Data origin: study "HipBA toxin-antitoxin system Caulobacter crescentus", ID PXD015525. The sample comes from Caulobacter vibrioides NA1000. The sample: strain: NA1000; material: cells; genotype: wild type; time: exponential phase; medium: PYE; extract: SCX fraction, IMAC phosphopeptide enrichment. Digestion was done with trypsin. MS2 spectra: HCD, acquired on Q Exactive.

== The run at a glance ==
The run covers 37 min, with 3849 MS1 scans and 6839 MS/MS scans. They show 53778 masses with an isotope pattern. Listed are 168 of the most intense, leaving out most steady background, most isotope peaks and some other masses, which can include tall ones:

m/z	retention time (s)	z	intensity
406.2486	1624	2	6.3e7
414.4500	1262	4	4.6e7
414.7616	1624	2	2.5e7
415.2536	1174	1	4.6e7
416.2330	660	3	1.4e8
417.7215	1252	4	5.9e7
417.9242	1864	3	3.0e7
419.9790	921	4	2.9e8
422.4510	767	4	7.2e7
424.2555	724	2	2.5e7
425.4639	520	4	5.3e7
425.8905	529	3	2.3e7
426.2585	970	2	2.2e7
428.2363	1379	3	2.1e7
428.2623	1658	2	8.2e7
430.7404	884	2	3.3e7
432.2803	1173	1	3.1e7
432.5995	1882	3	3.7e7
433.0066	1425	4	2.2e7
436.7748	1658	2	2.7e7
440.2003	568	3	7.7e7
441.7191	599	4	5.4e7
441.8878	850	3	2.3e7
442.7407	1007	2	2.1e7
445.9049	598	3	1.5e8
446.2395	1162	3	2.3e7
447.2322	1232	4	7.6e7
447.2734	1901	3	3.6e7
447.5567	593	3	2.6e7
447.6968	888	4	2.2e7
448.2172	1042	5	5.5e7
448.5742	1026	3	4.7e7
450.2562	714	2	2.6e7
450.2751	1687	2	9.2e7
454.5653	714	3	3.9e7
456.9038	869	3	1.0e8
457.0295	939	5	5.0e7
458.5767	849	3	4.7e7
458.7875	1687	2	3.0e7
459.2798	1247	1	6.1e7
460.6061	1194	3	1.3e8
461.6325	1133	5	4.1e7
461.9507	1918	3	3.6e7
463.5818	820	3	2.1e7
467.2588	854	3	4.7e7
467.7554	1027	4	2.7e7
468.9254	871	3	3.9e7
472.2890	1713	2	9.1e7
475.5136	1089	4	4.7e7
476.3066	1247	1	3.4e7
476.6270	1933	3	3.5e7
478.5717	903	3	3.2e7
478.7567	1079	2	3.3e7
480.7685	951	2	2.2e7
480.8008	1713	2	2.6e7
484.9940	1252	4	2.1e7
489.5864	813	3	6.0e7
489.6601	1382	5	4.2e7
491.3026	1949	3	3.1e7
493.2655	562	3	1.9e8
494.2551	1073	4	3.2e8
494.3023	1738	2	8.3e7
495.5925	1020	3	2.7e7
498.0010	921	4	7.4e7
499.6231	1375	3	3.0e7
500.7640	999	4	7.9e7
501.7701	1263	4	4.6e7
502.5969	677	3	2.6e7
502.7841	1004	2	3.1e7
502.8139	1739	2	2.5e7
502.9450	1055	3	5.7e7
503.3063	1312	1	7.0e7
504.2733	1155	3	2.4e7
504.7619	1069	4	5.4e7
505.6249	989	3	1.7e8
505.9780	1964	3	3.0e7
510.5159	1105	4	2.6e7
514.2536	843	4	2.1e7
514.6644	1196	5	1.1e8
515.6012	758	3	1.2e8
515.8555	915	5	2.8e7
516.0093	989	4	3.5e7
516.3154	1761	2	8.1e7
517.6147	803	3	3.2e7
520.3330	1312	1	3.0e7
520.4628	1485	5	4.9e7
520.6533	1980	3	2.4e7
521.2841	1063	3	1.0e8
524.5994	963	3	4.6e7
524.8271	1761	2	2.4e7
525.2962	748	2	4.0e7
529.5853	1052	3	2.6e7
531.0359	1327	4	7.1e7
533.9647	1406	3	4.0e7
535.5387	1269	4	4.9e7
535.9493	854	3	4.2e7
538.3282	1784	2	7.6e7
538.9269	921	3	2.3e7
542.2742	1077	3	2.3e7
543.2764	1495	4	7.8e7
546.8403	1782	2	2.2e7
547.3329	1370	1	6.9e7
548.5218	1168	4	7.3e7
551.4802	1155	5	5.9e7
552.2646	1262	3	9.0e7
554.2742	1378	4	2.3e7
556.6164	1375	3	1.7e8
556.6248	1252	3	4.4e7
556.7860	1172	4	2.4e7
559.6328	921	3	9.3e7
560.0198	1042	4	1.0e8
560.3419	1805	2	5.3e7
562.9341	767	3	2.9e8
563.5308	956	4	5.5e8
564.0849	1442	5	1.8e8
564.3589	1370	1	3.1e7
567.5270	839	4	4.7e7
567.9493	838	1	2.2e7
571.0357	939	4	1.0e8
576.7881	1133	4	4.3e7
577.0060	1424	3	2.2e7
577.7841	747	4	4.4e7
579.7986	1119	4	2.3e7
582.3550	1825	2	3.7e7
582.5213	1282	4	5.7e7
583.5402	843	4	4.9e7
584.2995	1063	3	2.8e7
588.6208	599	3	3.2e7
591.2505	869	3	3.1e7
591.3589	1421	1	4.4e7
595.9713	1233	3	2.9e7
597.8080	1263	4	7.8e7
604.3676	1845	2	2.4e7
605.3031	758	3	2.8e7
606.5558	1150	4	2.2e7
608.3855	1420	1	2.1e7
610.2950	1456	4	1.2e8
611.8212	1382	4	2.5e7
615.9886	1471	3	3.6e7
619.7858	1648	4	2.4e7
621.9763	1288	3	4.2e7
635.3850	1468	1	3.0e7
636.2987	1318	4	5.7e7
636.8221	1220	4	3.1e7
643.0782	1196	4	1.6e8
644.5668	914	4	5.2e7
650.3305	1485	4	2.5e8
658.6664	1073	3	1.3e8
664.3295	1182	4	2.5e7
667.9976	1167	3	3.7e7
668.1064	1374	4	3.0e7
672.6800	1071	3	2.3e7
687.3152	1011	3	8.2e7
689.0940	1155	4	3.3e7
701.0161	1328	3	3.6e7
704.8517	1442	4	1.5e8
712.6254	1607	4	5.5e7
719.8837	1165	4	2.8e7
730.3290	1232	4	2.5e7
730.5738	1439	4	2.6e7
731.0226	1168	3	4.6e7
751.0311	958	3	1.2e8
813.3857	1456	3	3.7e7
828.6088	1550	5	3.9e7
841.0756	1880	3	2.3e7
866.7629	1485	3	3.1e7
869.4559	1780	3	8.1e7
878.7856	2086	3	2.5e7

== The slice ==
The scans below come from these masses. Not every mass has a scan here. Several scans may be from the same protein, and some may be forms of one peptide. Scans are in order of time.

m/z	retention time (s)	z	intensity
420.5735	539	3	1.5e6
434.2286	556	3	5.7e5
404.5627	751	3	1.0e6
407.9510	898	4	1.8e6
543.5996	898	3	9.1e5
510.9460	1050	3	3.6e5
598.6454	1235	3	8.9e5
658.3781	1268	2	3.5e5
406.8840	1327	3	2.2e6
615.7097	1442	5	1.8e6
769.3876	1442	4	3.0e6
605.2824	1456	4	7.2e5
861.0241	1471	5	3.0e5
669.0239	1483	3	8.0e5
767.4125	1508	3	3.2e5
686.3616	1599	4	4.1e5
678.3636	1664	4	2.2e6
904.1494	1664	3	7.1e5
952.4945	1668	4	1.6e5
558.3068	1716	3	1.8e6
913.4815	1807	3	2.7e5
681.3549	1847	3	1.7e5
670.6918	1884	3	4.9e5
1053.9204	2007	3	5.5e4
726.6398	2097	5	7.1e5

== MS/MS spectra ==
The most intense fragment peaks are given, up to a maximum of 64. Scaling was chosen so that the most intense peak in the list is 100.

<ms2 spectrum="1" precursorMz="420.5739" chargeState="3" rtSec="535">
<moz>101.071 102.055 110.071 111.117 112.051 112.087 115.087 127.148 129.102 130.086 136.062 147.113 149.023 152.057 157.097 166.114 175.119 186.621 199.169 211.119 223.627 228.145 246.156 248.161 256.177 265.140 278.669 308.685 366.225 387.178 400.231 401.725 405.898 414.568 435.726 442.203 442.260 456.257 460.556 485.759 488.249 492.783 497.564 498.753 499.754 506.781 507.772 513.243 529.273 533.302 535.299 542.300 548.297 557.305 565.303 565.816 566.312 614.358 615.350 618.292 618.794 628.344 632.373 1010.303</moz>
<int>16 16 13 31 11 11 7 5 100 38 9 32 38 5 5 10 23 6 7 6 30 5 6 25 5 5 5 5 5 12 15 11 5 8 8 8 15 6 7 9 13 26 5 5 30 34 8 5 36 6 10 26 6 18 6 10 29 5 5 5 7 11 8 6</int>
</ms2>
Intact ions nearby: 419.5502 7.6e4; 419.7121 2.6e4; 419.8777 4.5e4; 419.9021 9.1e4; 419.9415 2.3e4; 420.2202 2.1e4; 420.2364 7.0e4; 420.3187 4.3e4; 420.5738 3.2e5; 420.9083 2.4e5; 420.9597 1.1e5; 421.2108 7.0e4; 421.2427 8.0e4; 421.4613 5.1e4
Best hit: ARTAEVVRETK
Reliability: near certain
Protein: Imidazoleglycerol-phosphate dehydratase (hisB, B8GW12)
Identified fragments: y1-H2O+ = 129.102; y1-NH3+ = 130.086; b5+ = 529.273; b9++ = 506.781; y1+ = 147.113; y2+ = 248.161; b10++ = 557.305; E immonium = 102.055; b8++ = 442.260; b4+ = 400.231; R-NH3 immonium = 112.087; b6+ = 628.344; parent-H2O+++ = 414.568; y5+ = 632.373; b10-H2O++ = 548.297; y4+ = 533.302; b2-NH3+ = 211.119; b5++ = 265.140; y5-NH3+ = 615.350; y6++ = 366.225; b2+ = 228.145; y5-H2O+ = 614.358

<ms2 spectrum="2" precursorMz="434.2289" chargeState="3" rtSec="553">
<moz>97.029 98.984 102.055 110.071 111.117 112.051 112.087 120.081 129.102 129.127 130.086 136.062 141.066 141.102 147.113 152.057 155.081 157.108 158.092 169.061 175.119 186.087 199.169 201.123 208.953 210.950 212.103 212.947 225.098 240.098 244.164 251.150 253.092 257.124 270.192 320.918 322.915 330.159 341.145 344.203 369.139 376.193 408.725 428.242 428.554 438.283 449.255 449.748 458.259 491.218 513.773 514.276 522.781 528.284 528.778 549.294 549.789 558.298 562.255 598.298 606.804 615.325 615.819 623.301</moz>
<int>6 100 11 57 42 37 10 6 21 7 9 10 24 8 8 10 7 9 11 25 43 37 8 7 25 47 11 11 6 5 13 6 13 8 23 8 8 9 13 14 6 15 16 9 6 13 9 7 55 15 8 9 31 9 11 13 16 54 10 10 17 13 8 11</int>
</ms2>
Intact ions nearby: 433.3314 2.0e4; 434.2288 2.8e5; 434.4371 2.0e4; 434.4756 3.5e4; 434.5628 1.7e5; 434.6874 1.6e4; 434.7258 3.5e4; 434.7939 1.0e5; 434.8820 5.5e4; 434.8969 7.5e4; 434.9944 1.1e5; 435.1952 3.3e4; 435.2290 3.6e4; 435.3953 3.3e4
Best hit: ANAEVEAERRR
Reliability: near certain
Protein: Methyl-accepting chemotaxis protein (CCNA_00348, A0A0H3C535)
Identified fragments: y7++ = 458.259; y9++ = 558.298; y1+ = 175.119; b2+ = 186.087; y8++ = 522.781; b2-NH3+ = 169.061; y10-NH3++ = 606.804; y9-NH3++ = 549.789; y6++ = 408.725; y5++ = 344.203; y3++ = 244.164; y10++ = 615.325; y9-H2O++ = 549.294; a2+ = 158.092; E immonium = 102.055; R-NH3 immonium = 112.087; y8-H2O++ M+1 = 514.276; y7-H2O++ = 449.255; y1-H2O+ = 157.108; b3+ = 257.124; y8-H2O++ = 513.773; y7-NH3++ = 449.748; parent-NH3+++ = 428.554; b4-NH3+ = 369.139; b3-NH3+ = 240.098

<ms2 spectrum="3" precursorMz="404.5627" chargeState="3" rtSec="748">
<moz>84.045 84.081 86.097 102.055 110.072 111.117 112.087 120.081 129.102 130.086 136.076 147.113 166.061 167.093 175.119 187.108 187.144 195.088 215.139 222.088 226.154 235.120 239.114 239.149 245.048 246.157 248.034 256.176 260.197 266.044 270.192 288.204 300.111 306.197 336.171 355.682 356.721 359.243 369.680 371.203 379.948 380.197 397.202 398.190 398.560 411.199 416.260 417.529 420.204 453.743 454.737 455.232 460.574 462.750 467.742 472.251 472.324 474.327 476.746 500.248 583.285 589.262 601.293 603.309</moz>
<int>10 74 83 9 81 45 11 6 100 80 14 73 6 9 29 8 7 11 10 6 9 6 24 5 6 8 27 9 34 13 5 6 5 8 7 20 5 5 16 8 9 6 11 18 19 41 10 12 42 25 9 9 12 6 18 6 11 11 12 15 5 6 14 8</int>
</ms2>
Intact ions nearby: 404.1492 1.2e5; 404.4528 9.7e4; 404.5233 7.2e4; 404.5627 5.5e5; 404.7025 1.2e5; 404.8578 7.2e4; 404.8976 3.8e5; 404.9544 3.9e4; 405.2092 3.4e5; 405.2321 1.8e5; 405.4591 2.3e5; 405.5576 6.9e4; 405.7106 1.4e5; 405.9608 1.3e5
Best hit: VRDETHTLIK
Reliability: near certain
Protein: Acyl-acyl carrier protein synthetase (CCNA_01807, A0A0H3C7G6)
Identified fragments: y1-H2O+ = 129.102; L/I immonium = 86.097; H immonium = 110.072; y1-NH3+ = 130.086; K-NH3 immonium = 84.081; y1+ = 147.113; b7++ = 420.204; b7-H2O++ = 411.199; y2+ = 260.197; int TH = 239.114; parent-H2O+++ = 398.560; b8-H2O++ = 467.742; b6++ = 369.680; b4+ = 500.248; b5+ = 601.293; b8++ = 476.746; y4+ = 474.327; R-NH3 immonium = 112.087; E-H2O immonium = 84.045; int TL = 215.139; E immonium = 102.055; b2+ = 256.176; b3+ = 371.203; y5++ = 306.197; y3++ = 187.144; b2-NH3++ = 120.081; a4+ = 472.251; b2-NH3+ = 239.149; b5-H2O+ = 583.285; y6++ = 356.721

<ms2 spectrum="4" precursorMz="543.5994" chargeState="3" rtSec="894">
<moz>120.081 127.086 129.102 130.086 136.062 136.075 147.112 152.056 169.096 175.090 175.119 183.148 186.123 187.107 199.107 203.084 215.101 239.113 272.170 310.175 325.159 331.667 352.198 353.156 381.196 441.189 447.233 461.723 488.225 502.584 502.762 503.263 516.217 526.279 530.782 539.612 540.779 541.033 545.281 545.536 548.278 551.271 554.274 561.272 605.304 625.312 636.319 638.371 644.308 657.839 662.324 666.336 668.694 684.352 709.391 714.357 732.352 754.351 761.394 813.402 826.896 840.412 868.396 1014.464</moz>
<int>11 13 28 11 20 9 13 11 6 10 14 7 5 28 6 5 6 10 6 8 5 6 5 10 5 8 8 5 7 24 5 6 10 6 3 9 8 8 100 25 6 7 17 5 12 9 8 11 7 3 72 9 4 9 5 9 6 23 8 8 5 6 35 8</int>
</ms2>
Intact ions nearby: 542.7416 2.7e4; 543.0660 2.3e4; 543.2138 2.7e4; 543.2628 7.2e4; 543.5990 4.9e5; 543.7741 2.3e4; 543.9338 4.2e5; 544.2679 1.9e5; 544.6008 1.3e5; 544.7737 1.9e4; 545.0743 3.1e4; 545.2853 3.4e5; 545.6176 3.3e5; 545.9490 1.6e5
Best hit: AMTHIAENVGGTHYK
Reliability: near certain
Protein: Bacterial ceramide synthase (bcerS, A0A0H3C8X0)
Identified fragments: y6+ = 662.324; b8+ = 868.396; y1-H2O+ = 129.102; b7+ = 754.351; b5+ = 554.274; y1+ = 147.112; y5+ = 605.304; y1-NH3+ = 130.086; a2+ = 175.090; int GGTH = 353.156; b6+ = 625.312; Y immonium = 136.075; y3+ = 447.233; b4+ = 441.189; y2+ = 310.175; y7+ = 761.394; y6-H2O+ = 644.308; y6++ = 331.667; y4+ = 548.278; a5+ = 526.279; int THI = 352.198; b2+ = 203.084; y7++ = 381.196

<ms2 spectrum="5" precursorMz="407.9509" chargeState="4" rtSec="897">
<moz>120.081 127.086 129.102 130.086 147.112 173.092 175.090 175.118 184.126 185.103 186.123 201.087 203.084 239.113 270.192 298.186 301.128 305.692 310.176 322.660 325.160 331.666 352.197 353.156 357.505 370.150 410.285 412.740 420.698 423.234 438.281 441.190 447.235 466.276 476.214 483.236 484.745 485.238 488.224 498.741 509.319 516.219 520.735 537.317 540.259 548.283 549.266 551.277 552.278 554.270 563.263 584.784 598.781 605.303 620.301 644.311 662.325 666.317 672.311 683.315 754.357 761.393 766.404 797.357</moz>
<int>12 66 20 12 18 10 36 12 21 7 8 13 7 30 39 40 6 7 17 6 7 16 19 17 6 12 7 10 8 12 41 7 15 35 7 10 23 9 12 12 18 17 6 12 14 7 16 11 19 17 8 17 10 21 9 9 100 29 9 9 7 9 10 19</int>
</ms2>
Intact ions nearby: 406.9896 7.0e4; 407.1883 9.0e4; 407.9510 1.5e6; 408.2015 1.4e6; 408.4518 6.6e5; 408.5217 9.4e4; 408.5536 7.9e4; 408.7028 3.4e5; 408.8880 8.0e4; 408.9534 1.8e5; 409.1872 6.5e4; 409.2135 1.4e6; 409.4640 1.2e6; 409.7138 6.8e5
The same neutral mass as scan 4, in a different charge state and at about the same time. Recurring here: scan 4's y1+, y2+, y3+, y4+, y5+, y6+, y6++ and y7+.
Best hit: AMTHIAENVGGTHYK
Reliability: near certain
Protein: Bacterial ceramide synthase (bcerS, A0A0H3C8X0)
Identified fragments: y6+ = 662.325; a2+ = 175.090; y5+ = 605.303; y1-H2O+ = 129.102; int THI = 352.197; y1+ = 147.112; y2+ = 310.176; int GGTH = 353.156; b5+ = 554.270; y6++ = 331.666; y3+ = 447.235; int THIA = 423.234; y1-NH3+ = 130.086; int MTHI = 483.236; y6-H2O+ = 644.311; y7+ = 761.393; b4+ = 441.190; b2+ = 203.084; y4+ = 548.283; b7+ = 754.357; y6-H2O++ = 322.660

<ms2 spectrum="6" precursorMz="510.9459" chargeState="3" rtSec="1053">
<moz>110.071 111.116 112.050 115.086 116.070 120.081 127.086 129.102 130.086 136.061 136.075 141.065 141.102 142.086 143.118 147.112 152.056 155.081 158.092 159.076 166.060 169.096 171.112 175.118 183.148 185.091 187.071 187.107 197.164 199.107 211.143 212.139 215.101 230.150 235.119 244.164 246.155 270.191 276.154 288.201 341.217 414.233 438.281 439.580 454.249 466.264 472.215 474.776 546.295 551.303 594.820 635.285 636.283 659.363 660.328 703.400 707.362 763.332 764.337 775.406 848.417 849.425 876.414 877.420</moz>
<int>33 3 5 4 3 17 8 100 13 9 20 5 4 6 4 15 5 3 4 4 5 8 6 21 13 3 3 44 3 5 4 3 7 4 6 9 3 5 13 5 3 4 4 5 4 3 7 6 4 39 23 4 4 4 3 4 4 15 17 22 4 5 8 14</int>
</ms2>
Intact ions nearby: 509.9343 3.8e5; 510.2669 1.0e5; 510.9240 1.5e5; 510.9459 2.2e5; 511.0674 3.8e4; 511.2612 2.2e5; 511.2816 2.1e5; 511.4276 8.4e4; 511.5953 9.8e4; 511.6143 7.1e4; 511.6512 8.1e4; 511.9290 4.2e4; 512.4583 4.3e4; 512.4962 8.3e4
Best hit: DVKPSTKPNFELR
Reliability: near certain
Protein: Xylose isomerase family protein (CCNA_01701, A0A0H3C817)
Identified fragments: a2+ = 187.107; y10++ = 594.820; y6+ = 775.406; y1+ = 175.118; F immonium = 120.081; b2+ = 215.101; y2-H2O+ = 270.191; y11+++ = 439.580; y2+ = 288.201; y9++ = 546.295; y1-NH3+ = 158.092; int KPST = 414.233

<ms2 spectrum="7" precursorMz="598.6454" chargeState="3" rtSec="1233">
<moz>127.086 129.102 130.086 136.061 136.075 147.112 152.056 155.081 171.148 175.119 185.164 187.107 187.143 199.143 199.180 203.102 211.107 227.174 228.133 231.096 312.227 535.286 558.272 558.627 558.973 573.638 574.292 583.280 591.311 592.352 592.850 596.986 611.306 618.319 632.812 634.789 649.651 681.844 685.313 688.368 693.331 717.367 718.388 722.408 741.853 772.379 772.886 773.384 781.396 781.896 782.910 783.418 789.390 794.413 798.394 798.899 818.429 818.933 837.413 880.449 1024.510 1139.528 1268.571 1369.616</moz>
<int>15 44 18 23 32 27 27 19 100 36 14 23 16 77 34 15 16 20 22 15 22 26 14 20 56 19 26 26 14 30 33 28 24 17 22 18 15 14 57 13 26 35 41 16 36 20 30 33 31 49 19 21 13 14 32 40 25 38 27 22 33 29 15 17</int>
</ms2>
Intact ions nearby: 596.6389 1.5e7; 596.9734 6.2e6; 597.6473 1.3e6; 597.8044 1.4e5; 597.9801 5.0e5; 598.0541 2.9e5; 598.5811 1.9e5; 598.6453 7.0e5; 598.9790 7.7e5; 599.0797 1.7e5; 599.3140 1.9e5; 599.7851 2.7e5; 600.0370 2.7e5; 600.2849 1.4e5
Best hit: VVILTEDGSYVERAKD
Reliability: near certain
Protein: Elongation factor P (efp, B8H1A0)
Identified fragments: a2+ = 171.148; b2+ = 199.143; y12++ = 685.313; y14++ M+1 = 798.899; y13++ = 741.853; y9+ = 1024.510; Y immonium = 136.075; y14++ = 798.394; y10+ = 1139.528; b3+ = 312.227; y7+ = 880.449; y11++ = 634.789; y5+ = 618.319; y12+ = 1369.616; y11+ = 1268.571; y14-H2O++ = 789.390

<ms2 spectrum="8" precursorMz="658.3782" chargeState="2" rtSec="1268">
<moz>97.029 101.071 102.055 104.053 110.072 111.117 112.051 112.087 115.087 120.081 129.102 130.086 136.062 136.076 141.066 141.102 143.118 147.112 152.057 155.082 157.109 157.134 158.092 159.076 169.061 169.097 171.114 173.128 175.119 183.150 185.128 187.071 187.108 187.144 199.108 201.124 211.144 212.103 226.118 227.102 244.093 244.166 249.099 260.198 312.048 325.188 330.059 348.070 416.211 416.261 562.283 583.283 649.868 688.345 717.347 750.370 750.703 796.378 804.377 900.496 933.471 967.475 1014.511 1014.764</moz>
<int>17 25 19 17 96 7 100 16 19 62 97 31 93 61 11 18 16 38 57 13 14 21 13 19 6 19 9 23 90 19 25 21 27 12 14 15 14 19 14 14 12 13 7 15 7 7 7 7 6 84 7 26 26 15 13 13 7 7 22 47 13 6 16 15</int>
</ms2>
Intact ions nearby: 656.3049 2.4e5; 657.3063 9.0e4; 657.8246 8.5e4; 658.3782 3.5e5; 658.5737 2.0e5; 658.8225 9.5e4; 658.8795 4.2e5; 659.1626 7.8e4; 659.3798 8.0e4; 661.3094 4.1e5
Best hit: RLLPAAYDAGIR
Reliability: toss-up
Protein: Xylose isomerase family protein (CCNA_01701, A0A0H3C817), if the peptide is right
Identified fragments: y1+ = 175.119; y4+ = 416.261; Y immonium = 136.076; b8+ = 900.496; parent-NH3++ = 649.868; R-NH3 immonium = 112.087; y1-H2O+ = 157.109; y9+ = 933.471; y1-NH3+ = 158.092; int DAG = 244.093

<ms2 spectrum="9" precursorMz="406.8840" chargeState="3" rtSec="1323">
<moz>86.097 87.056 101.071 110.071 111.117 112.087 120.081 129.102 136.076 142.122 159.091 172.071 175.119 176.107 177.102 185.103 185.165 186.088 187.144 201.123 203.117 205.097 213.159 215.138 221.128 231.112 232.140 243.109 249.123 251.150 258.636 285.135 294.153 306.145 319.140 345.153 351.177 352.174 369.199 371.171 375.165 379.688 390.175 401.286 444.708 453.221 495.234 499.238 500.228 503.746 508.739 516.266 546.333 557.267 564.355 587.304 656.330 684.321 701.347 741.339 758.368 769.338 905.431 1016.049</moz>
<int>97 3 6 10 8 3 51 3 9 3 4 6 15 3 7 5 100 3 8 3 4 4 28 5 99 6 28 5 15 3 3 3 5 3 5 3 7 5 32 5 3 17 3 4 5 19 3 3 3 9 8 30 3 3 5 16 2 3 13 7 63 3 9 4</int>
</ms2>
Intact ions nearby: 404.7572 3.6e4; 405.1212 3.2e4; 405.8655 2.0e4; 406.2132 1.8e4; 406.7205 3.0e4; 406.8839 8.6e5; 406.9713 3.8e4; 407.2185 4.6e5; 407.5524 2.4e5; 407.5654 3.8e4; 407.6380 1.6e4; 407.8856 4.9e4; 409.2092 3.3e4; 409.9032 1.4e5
Best hit: VLTFGNAFHGR
Reliability: near certain
Protein: Acetylornithine aminotransferase 1 (argD1, Q9AAL3)
Identified fragments: a2+ = 185.165; int TF-CO = 221.128; L/I immonium = 86.097; y7+ = 758.368; F immonium = 120.081; y3+ = 369.199; y4+ = 516.266; y2+ = 232.140; b2+ = 213.159; y8++ = 453.221; y7++ = 379.688; y5+ = 587.304; y1+ = 175.119; int TF = 249.123; y6+ = 701.347; H immonium = 110.071; y8+ = 905.431; y9++ = 503.746; int LT-CO = 187.144; y7-NH3+ = 741.339; int FG-CO = 177.102; y6++ = 351.177; int GN = 172.071; int TF-H2O = 231.112; y7-NH3++ = 371.171; y5++ = 294.153; y8-NH3++ = 444.708; y3-NH3+ = 352.174; int LT = 215.138; int FGN = 319.140; y3++ = 185.103; int GNA = 243.109; int FG = 205.097; y9-NH3++ = 495.234; y6-NH3+ = 684.321; y4++ = 258.636; int NA = 186.088; int TFG = 306.145; N immonium = 87.056; R-NH3 immonium = 112.087; int FGNA = 390.175; y4-NH3+ = 499.238; int FH = 285.135

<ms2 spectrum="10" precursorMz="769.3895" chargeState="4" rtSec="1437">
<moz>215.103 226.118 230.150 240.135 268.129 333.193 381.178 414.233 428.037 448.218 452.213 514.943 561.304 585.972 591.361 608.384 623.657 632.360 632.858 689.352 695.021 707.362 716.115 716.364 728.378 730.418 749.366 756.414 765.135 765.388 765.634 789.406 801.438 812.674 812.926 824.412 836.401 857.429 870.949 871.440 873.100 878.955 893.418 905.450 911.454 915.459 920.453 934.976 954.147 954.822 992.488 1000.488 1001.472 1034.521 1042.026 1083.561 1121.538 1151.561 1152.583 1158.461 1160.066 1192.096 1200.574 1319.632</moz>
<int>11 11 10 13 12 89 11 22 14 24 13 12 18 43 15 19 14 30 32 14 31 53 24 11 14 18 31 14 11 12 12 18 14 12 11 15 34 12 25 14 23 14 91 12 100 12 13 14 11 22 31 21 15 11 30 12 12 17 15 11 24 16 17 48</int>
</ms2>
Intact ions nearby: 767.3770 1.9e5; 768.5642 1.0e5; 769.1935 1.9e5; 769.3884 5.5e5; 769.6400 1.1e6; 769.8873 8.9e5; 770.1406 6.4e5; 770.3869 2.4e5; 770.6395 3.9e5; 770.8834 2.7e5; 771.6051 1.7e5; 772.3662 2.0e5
Best hit: DVKPSTKPNFELRQDPTEVGSGMIDWK
Reliability: near certain
Protein: Xylose isomerase family protein (CCNA_01701, A0A0H3C817)
Identified fragments: y24+++ = 911.454; y8+ = 893.418; y2+ = 333.193; y12+ = 1319.632; b15+++ = 585.972; y7+ = 836.401; b18+++ = 695.021; y6+ = 749.366; y9+ = 992.488; b18++ = 1042.026; y20++ = 1160.066; y3+ = 448.218; int KPST = 414.233; y4+ = 561.304; y20-NH3++ = 1151.561; b22++ = 1192.096; parent-NH3++++ M+1 = 765.388; y10+ = 1121.538; parent-NH3++++ M+2 = 765.634; b2+ = 215.103; y25+++ = 954.147; parent-NH3++++ = 765.135; int TK = 230.150

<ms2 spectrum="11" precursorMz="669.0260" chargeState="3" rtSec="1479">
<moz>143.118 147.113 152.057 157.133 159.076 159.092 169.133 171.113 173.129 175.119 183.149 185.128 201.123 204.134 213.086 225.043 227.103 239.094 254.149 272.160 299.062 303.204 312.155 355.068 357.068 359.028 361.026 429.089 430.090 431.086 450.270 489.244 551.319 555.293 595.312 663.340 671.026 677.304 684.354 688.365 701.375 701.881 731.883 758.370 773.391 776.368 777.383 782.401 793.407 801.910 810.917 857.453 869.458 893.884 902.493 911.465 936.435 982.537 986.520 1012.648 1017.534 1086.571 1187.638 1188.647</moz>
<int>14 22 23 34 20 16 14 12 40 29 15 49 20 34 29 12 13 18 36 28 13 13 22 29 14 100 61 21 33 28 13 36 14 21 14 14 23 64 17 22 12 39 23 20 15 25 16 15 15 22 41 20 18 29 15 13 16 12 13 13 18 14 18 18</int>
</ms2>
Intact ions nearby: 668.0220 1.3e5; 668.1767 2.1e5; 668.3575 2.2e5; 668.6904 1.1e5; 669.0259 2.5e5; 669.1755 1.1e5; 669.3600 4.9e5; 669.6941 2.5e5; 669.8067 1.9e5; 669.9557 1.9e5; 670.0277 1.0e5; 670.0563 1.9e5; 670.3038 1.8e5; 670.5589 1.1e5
Best hit: LASLGTSSTGLDTHLTFVGK
Reliability: near certain
Protein: Flagellin FljM (fljM, O52529) (or a close relative)
Identified fragments: b2+ = 185.128; y16++ = 810.917; b3-H2O+ = 254.149; y2+ = 204.134; a2+ = 157.133; b3+ = 272.160; y14++ = 731.883; y13++ = 688.365; y1+ = 147.113; y16-H2O++ = 801.910; y9+ = 1017.534; y11+ M+1 = 1188.647; y11+ = 1187.638; y15++ = 782.401; y15-H2O++ = 773.391; y5+ = 551.319; parent-NH3+++ = 663.340; y4+ = 450.270; y3+ = 303.204

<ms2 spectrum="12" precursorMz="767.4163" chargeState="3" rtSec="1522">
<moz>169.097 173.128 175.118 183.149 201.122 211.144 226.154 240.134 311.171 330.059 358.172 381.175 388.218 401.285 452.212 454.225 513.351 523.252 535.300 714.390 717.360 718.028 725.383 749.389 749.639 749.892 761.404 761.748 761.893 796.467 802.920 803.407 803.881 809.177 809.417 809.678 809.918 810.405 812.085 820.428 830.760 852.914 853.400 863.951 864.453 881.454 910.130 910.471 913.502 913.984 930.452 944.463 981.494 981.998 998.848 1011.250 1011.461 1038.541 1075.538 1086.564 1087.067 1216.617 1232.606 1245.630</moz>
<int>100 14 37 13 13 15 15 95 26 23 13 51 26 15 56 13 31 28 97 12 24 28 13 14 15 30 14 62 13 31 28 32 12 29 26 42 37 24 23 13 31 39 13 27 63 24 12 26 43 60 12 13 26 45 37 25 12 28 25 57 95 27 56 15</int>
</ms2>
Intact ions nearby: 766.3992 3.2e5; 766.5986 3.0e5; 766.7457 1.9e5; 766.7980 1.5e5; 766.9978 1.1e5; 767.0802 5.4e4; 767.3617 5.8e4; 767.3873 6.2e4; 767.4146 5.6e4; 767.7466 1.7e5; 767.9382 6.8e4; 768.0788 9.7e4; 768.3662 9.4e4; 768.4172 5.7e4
Best hit: KPILEDQDRNPLTYTDLIR
Reliability: very likely
Protein: Acyl-acyl carrier protein synthetase (CCNA_01807, A0A0H3C7G6)
Identified fragments: y18++ M+1 = 1087.067; y18++ = 1086.564; y16++ M+1 = 981.998; y1+ = 175.118; y13++ = 802.920; y16++ = 981.494; y3+ = 401.285; b2+ = 226.154; parent-H2O+++ = 761.404

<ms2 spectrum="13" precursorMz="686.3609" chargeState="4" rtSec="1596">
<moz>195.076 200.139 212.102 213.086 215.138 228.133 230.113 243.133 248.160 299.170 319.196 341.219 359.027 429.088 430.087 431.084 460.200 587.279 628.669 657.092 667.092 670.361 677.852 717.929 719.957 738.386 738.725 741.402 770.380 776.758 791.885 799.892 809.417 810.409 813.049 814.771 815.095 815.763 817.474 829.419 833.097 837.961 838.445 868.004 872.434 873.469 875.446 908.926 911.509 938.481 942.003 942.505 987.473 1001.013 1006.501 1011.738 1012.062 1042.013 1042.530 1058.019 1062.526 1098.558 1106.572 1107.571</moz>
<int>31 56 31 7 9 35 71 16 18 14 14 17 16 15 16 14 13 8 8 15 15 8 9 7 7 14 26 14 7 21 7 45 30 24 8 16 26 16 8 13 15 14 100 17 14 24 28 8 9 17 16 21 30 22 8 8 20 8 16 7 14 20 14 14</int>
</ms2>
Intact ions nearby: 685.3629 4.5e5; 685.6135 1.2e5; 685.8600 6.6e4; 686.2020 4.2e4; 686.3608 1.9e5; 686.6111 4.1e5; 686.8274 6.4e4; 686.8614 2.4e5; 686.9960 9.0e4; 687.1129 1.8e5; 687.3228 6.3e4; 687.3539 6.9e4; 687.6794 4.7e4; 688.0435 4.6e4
Best hit: TQADILW(+31.99)HASNLYRLPAQEALATK
Reliability: long shot
Protein: Acetylornithine aminotransferase 1 (argD1, Q9AAL3), if the peptide is right
Identified fragments: y22+++ = 838.445; b2+ = 230.113; b2-H2O+ = 212.102; y19+++ = 738.725; y16++ = 873.469; y17++ M+1 = 942.505; y2+ = 248.160; y17++ = 942.003; y21+++ = 814.771; y18-NH3++ = 1042.530; y15++ = 837.961; y19++ = 1107.571; y3+ = 319.196; b2-NH3+ = 213.086

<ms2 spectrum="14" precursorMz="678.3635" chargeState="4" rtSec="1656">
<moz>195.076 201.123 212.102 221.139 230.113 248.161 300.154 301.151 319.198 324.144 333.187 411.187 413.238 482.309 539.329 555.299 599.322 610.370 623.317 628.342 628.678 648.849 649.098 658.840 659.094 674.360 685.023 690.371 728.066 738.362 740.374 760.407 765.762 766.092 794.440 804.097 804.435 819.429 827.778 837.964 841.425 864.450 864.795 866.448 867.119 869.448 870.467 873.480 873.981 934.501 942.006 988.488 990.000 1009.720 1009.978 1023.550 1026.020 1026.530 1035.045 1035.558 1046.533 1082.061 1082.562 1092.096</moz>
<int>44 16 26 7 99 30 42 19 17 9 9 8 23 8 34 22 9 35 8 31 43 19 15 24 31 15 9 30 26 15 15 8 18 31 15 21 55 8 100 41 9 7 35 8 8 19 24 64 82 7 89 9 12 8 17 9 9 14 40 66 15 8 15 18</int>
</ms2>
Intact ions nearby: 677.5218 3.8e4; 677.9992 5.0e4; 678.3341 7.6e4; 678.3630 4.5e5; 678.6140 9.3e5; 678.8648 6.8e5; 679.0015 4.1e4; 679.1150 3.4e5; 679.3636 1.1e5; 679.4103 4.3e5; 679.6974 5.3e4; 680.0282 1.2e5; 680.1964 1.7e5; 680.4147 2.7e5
Best hit: TQADILWHASNLYRLPAQEALATK
Reliability: near certain
Protein: Acetylornithine aminotransferase 1 (argD1, Q9AAL3)
Identified fragments: y22+++ = 827.778; b2+ = 230.113; y17++ = 942.006; y16++ M+1 = 873.981; y16++ = 873.480; y21+++ M+1 = 804.435; y17+++ M+1 = 628.678; int ADI = 300.154; y15++ = 837.964; y18++ = 1035.045; y17+++ = 628.342; y20+++ M+1 = 766.092; y2+ = 248.161; y18+++ = 690.371; y19+++ = 728.066; b2-H2O+ = 212.102; y23+++ = 870.467; int ADIL = 413.238; y21+++ = 804.097; b3+ = 301.151; y20+++ = 765.762; y3+ = 319.198; y14++ = 794.440; y18-NH3++ = 1026.530; int WH = 324.144

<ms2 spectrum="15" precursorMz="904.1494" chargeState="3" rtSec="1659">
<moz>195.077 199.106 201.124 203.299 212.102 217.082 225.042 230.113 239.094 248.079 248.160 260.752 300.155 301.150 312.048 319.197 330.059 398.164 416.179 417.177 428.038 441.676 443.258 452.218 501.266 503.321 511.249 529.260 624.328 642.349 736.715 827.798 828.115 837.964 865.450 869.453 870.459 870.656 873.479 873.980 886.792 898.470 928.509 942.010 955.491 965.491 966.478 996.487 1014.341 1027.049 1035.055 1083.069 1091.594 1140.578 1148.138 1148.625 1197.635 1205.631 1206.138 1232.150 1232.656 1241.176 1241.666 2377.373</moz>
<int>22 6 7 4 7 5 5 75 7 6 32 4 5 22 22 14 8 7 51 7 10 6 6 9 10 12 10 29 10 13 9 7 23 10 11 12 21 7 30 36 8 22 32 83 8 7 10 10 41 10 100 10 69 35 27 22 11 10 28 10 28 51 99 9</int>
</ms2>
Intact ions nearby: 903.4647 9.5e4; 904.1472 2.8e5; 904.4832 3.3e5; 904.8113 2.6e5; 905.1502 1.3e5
The same neutral mass as scan 14, at another charge and at about the same time. Recurring here: that scan's b2+, b3+, y2+, y3+, y15++, y16++, y17++ and y18++.
Best hit: TQADILWHASNLYRLPAQEALATK
Reliability: near certain
Protein: Acetylornithine aminotransferase 1 (argD1, Q9AAL3)
Identified fragments: y18++ = 1035.055; y17++ = 942.010; b2+ = 230.113; y19++ = 1091.594; b4+ = 416.179; y22++ = 1241.176; y16++ M+1 = 873.980; y9+ = 928.509; y2+ = 248.160; y16++ = 873.479; b5+ = 529.260; y22-NH3++ = 1232.656; y20++ = 1148.138; b3+ = 301.150; parent-NH3+++ = 898.470; y3+ = 319.197; b6+ = 642.349; y5+ = 503.321; y19-NH3++ = 1083.069; a5+ = 501.266; b5-H2O+ = 511.249; b6-H2O+ = 624.328; b22++ = 1232.150; y15++ = 837.964; y21++ = 1205.631; b8+ = 965.491; b2-H2O+ = 212.102; b4-H2O+ = 398.164; int ADI = 300.155

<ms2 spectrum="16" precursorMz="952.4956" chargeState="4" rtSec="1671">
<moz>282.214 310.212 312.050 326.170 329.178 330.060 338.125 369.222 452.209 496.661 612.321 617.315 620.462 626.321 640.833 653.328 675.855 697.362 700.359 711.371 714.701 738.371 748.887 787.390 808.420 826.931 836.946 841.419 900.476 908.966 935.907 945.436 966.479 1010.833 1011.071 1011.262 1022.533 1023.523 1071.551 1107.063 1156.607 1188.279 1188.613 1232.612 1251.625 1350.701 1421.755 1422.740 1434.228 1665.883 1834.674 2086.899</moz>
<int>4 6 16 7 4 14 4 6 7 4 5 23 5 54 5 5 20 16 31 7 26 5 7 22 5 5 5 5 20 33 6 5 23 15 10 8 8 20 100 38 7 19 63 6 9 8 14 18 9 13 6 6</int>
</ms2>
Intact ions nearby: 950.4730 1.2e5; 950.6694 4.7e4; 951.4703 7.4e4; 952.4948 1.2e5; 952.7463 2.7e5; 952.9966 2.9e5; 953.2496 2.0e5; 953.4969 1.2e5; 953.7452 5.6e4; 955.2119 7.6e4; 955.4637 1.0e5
Best hit: MIPLVYSHPEVTQVAPLDGSGGRFQNILSPEQQAK
Reliability: very likely
Protein: ABC-type transporter, permease component (CCNA_02172, A0A0H3C964)
Identified fragments: y20++ = 1071.551; y33+++ M+1 = 1188.613; y21++ = 1107.063; y17++ = 908.966; y6+ = 700.359; y20+++ = 714.701; y18++ = 966.479; y7+ = 787.390; y8+ = 900.476; y33+++ = 1188.279; int PLVYSH = 697.362; b15+ = 1665.883; y22++ = 1156.607; int PEV = 326.170; int PLV = 310.212; y14++ = 808.420; y15++ = 836.946; y21+++ = 738.371; y3-NH3+ = 329.178

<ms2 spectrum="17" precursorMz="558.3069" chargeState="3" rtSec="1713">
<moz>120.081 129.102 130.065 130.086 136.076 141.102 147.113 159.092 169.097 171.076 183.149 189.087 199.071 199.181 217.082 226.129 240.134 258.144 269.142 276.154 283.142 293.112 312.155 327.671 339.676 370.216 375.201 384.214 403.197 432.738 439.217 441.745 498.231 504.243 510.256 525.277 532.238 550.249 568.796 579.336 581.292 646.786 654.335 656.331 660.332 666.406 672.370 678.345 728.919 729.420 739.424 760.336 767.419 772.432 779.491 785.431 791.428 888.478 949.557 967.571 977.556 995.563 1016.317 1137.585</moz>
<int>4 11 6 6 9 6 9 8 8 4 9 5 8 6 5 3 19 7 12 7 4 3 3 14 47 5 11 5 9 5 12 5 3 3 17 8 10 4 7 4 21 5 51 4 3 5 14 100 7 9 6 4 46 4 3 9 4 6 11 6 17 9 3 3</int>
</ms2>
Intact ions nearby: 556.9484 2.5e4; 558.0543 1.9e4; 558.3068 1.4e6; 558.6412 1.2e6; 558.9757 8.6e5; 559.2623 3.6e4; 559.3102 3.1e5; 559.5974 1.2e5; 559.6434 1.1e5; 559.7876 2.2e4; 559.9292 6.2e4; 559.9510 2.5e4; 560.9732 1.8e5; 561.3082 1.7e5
Best hit: ESLWRLPLPAAYEK
Reliability: near certain
Protein: Probable cytosol aminopeptidase (pepA, Q9A7M9)
Identified fragments: y6+ = 678.345; b5-H2O+ = 654.335; y6++ = 339.676; b6-H2O+ = 767.419; y5+ = 581.292; int PAA = 240.134; b8-H2O+ = 977.556; y4+ = 510.256; b5-H2O++ = 327.671; y11++ = 672.370; y3+ = 439.217; y1-H2O+ = 129.102; int PAAYE = 532.238; b6+ = 785.431; Y immonium = 136.076; y12++ M+1 = 729.420; b8+ = 995.563; y1+ = 147.113; int PAAY = 403.197; int PA = 169.097; W immonium = 159.092; b2-H2O+ = 199.071; y2-H2O+ = 258.144; y2+ = 276.154; y12++ = 728.919; a8+ = 967.571; y8+ = 888.478; y1-NH3+ = 130.086; int PA-CO = 141.102; b7-H2O++ = 432.738; b6-H2O++ = 384.214; a2+ = 189.087; b7++ = 441.745; b2+ = 217.082; y10++ = 579.336; y7+ = 791.428; y13++ = 772.432; int YE = 293.112; b4-H2O+ = 498.231; b3-H2O+ = 312.155; y6-H2O+ = 660.332

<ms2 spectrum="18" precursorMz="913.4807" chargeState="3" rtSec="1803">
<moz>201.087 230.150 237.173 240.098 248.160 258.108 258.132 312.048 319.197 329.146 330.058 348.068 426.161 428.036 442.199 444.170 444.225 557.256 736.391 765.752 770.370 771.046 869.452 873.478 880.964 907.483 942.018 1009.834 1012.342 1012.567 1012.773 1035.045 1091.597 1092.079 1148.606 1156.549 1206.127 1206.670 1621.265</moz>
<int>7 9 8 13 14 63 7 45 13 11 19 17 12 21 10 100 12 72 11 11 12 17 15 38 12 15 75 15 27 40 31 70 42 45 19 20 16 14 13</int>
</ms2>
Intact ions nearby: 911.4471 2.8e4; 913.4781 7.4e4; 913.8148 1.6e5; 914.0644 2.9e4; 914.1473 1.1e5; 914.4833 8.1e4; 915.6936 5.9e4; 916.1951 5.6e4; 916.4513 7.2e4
Best hit: (+27.99)-TQADILWHASNLYRLPAQEALATK
Reliability: toss-up
Protein: Acetylornithine aminotransferase 1 (argD1, Q9AAL3), if the peptide is right
Identified fragments: b4+ = 444.170; y17++ = 942.018; b5+ = 557.256; y18++ = 1035.045; b2+ = 258.108; y19++ = 1091.597; y16++ = 873.478; parent-H2O+++ = 907.483; y2+ = 248.160; b2-H2O+ = 240.098; y3+ = 319.197; b4-H2O+ = 426.161; b3+ = 329.146; y2-H2O+ = 230.150; int EA = 201.087

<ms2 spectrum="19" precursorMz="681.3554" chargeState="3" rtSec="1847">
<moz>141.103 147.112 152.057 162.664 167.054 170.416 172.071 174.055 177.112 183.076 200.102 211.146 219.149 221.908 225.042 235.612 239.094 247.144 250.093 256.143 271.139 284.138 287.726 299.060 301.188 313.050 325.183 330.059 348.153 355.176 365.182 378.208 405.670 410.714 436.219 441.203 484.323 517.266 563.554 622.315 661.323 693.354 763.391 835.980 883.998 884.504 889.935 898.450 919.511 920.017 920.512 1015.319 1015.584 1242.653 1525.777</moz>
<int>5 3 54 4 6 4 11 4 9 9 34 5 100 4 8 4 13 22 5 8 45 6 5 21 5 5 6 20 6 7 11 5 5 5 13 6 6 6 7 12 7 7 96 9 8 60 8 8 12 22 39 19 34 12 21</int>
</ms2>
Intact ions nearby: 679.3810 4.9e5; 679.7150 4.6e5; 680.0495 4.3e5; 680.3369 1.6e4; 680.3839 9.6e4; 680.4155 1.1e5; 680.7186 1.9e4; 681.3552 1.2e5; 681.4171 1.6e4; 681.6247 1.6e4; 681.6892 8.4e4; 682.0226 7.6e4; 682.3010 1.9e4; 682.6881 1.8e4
Best hit: FVNGVPWAHLDIASVAW(+31.99)K
Reliability: toss-up
Protein: Probable cytosol aminopeptidase (pepA, Q9A7M9), if the peptide is right
Identified fragments: a2+ = 219.149; y13++ = 763.391; int VNG = 271.139; b2+ = 247.144; y13+ = 1525.777; y3+ = 436.219; y11+ = 1242.653; y5+ = 622.315; y2+ = 365.182; y16++ = 898.450; y16-NH3++ = 889.935; y6+ = 693.354; int PWA = 355.176; y2-NH3+ = 348.153; y1+ = 147.112

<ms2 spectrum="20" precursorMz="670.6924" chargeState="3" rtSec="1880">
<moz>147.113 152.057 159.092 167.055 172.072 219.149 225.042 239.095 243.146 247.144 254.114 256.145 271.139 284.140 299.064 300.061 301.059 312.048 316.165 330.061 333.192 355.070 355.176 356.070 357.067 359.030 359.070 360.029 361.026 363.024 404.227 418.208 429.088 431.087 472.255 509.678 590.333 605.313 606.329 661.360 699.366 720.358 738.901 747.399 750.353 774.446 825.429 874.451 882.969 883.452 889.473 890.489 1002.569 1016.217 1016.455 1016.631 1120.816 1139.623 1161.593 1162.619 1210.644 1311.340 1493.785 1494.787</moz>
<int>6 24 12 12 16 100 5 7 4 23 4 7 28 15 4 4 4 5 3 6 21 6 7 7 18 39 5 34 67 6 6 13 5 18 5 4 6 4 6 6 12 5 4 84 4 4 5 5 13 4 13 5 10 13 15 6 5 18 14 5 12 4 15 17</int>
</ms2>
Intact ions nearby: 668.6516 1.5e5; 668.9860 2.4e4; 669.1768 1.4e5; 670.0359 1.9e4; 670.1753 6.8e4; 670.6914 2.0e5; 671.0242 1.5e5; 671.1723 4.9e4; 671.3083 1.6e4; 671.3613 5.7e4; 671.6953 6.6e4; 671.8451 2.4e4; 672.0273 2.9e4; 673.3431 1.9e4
Best hit: FVNGVPWAHLDIASVAWK
Reliability: near certain
Protein: Probable cytosol aminopeptidase (pepA, Q9A7M9)
Identified fragments: a2+ = 219.149; y13++ = 747.399; int VNG = 271.139; b2+ = 247.144; y2+ = 333.192; y10+ = 1139.623; y13+ M+1 = 1494.787; int NG = 172.072; y13+ = 1493.785; int PW = 284.140; y8+ = 889.473; b4+ = 418.208; y11+ = 1210.644; W immonium = 159.092; y9+ = 1002.569; int PWA = 355.176; int PW-CO = 256.145; y3+ = 404.227; y6+ = 661.360; y1+ = 147.113; y5+ = 590.333; y15++ = 825.429; y7+ = 774.446; y2-NH3+ = 316.165

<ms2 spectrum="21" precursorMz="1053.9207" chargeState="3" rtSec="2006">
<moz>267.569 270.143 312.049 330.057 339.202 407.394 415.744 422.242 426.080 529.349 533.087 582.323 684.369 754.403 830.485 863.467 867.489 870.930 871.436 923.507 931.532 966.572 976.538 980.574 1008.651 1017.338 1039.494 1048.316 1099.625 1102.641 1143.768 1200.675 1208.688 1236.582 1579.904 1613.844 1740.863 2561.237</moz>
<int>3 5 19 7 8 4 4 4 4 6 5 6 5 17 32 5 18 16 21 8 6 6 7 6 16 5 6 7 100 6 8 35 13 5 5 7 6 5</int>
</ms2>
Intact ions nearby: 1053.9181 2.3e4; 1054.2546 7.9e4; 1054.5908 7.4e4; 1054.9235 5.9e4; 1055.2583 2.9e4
Best hit: AITPQTAAILVEPIQGEGGLTPATPGFLAGLR
Reliability: very likely
Protein: Acetylornithine aminotransferase 1 (argD1, Q9AAL3)
Identified fragments: y11+ = 1099.625; y12+ = 1200.675; y8+ = 830.485; b9+ = 867.489; b8+ = 754.403; b12+ = 1208.688; int PIQ = 339.202; y20++ = 976.538; y17+ = 1613.844; b10+ = 980.574; y9+ = 931.532; y5+ = 529.349; int PQTAAI = 582.323; int TPA = 270.143; y8++ = 415.744

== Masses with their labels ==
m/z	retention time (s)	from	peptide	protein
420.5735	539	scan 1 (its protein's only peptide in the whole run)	ARTAEVVRETK	hisB (rests on one peptide)
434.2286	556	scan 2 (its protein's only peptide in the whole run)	ANAEVEAERRR	Methyl-accepting chemotaxis protein (A0A0H3C535) (rests on one peptide)
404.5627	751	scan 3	VRDETHTLIK	Acyl-acyl carrier protein synthetase (A0A0H3C7G6)
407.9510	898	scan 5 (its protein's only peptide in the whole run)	AMTHIAENVGGTHYK	bcerS (rests on one peptide)
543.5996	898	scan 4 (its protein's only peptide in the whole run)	AMTHIAENVGGTHYK	bcerS (rests on one peptide)
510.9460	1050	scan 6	DVKPSTKPNFELR	Xylose isomerase family protein (A0A0H3C817)
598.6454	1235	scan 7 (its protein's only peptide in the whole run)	VVILTEDGSYVERAKD	efp (rests on one peptide)
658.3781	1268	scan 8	RLLPAAYDAGIR (uncertain)	Xylose isomerase family protein (A0A0H3C817), if the peptide is right
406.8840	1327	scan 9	VLTFGNAFHGR	argD1
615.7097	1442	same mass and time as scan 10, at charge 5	DVKPSTKPNFELRQDPTEVGSGMIDWK	Xylose isomerase family protein (A0A0H3C817)
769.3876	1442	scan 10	DVKPSTKPNFELRQDPTEVGSGMIDWK	Xylose isomerase family protein (A0A0H3C817)
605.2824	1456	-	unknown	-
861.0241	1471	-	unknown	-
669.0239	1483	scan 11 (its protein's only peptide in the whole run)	LASLGTSSTGLDTHLTFVGK	fljM (or a close relative) (rests on one peptide)
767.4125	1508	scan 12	KPILEDQDRNPLTYTDLIR	Acyl-acyl carrier protein synthetase (A0A0H3C7G6)
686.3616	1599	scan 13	TQADILW(+31.99)HASNLYRLPAQEALATK (only a guess)	argD1, if the peptide is right
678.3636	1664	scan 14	TQADILWHASNLYRLPAQEALATK	argD1
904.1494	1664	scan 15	TQADILWHASNLYRLPAQEALATK	argD1
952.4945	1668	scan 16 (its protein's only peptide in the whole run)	MIPLVYSHPEVTQVAPLDGSGGRFQNILSPEQQAK	ABC-type transporter, permease component (A0A0H3C964) (rests on one peptide)
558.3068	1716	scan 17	ESLWRLPLPAAYEK	pepA
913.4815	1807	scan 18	(+27.99)-TQADILWHASNLYRLPAQEALATK (only a guess)	argD1, if the peptide is right
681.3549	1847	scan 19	FVNGVPWAHLDIASVAW(+31.99)K (only a guess)	pepA, if the peptide is right
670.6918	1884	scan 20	FVNGVPWAHLDIASVAWK	pepA
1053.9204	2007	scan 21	AITPQTAAILVEPIQGEGGLTPATPGFLAGLR	argD1
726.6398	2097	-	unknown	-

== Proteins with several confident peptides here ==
- Scans 3 and 12: 2 peptides of Acyl-acyl carrier protein synthetase (CCNA_01807, A0A0H3C7G6). These scans cover residues 29-47 and 300-309 of its 517 residues.
- Scans 6 and 10: 2 peptides of Xylose isomerase family protein (CCNA_01701, A0A0H3C817). These scans cover residues 260-286 of its 328 residues. Scan 8 may belong here too.
- Scans 9, 14, 15 and 21: 3 peptides of Acetylornithine aminotransferase 1 (argD1, Q9AAL3). These scans cover residues 56-79, 121-131 and 169-200 of its 392 residues. Scans 13 and 18 may belong here too.
- Scans 17 and 20: 2 peptides of Probable cytosol aminopeptidase (pepA, Q9A7M9). These scans cover residues 404-417 and 446-463 of its 493 residues. Scan 19 may belong here too.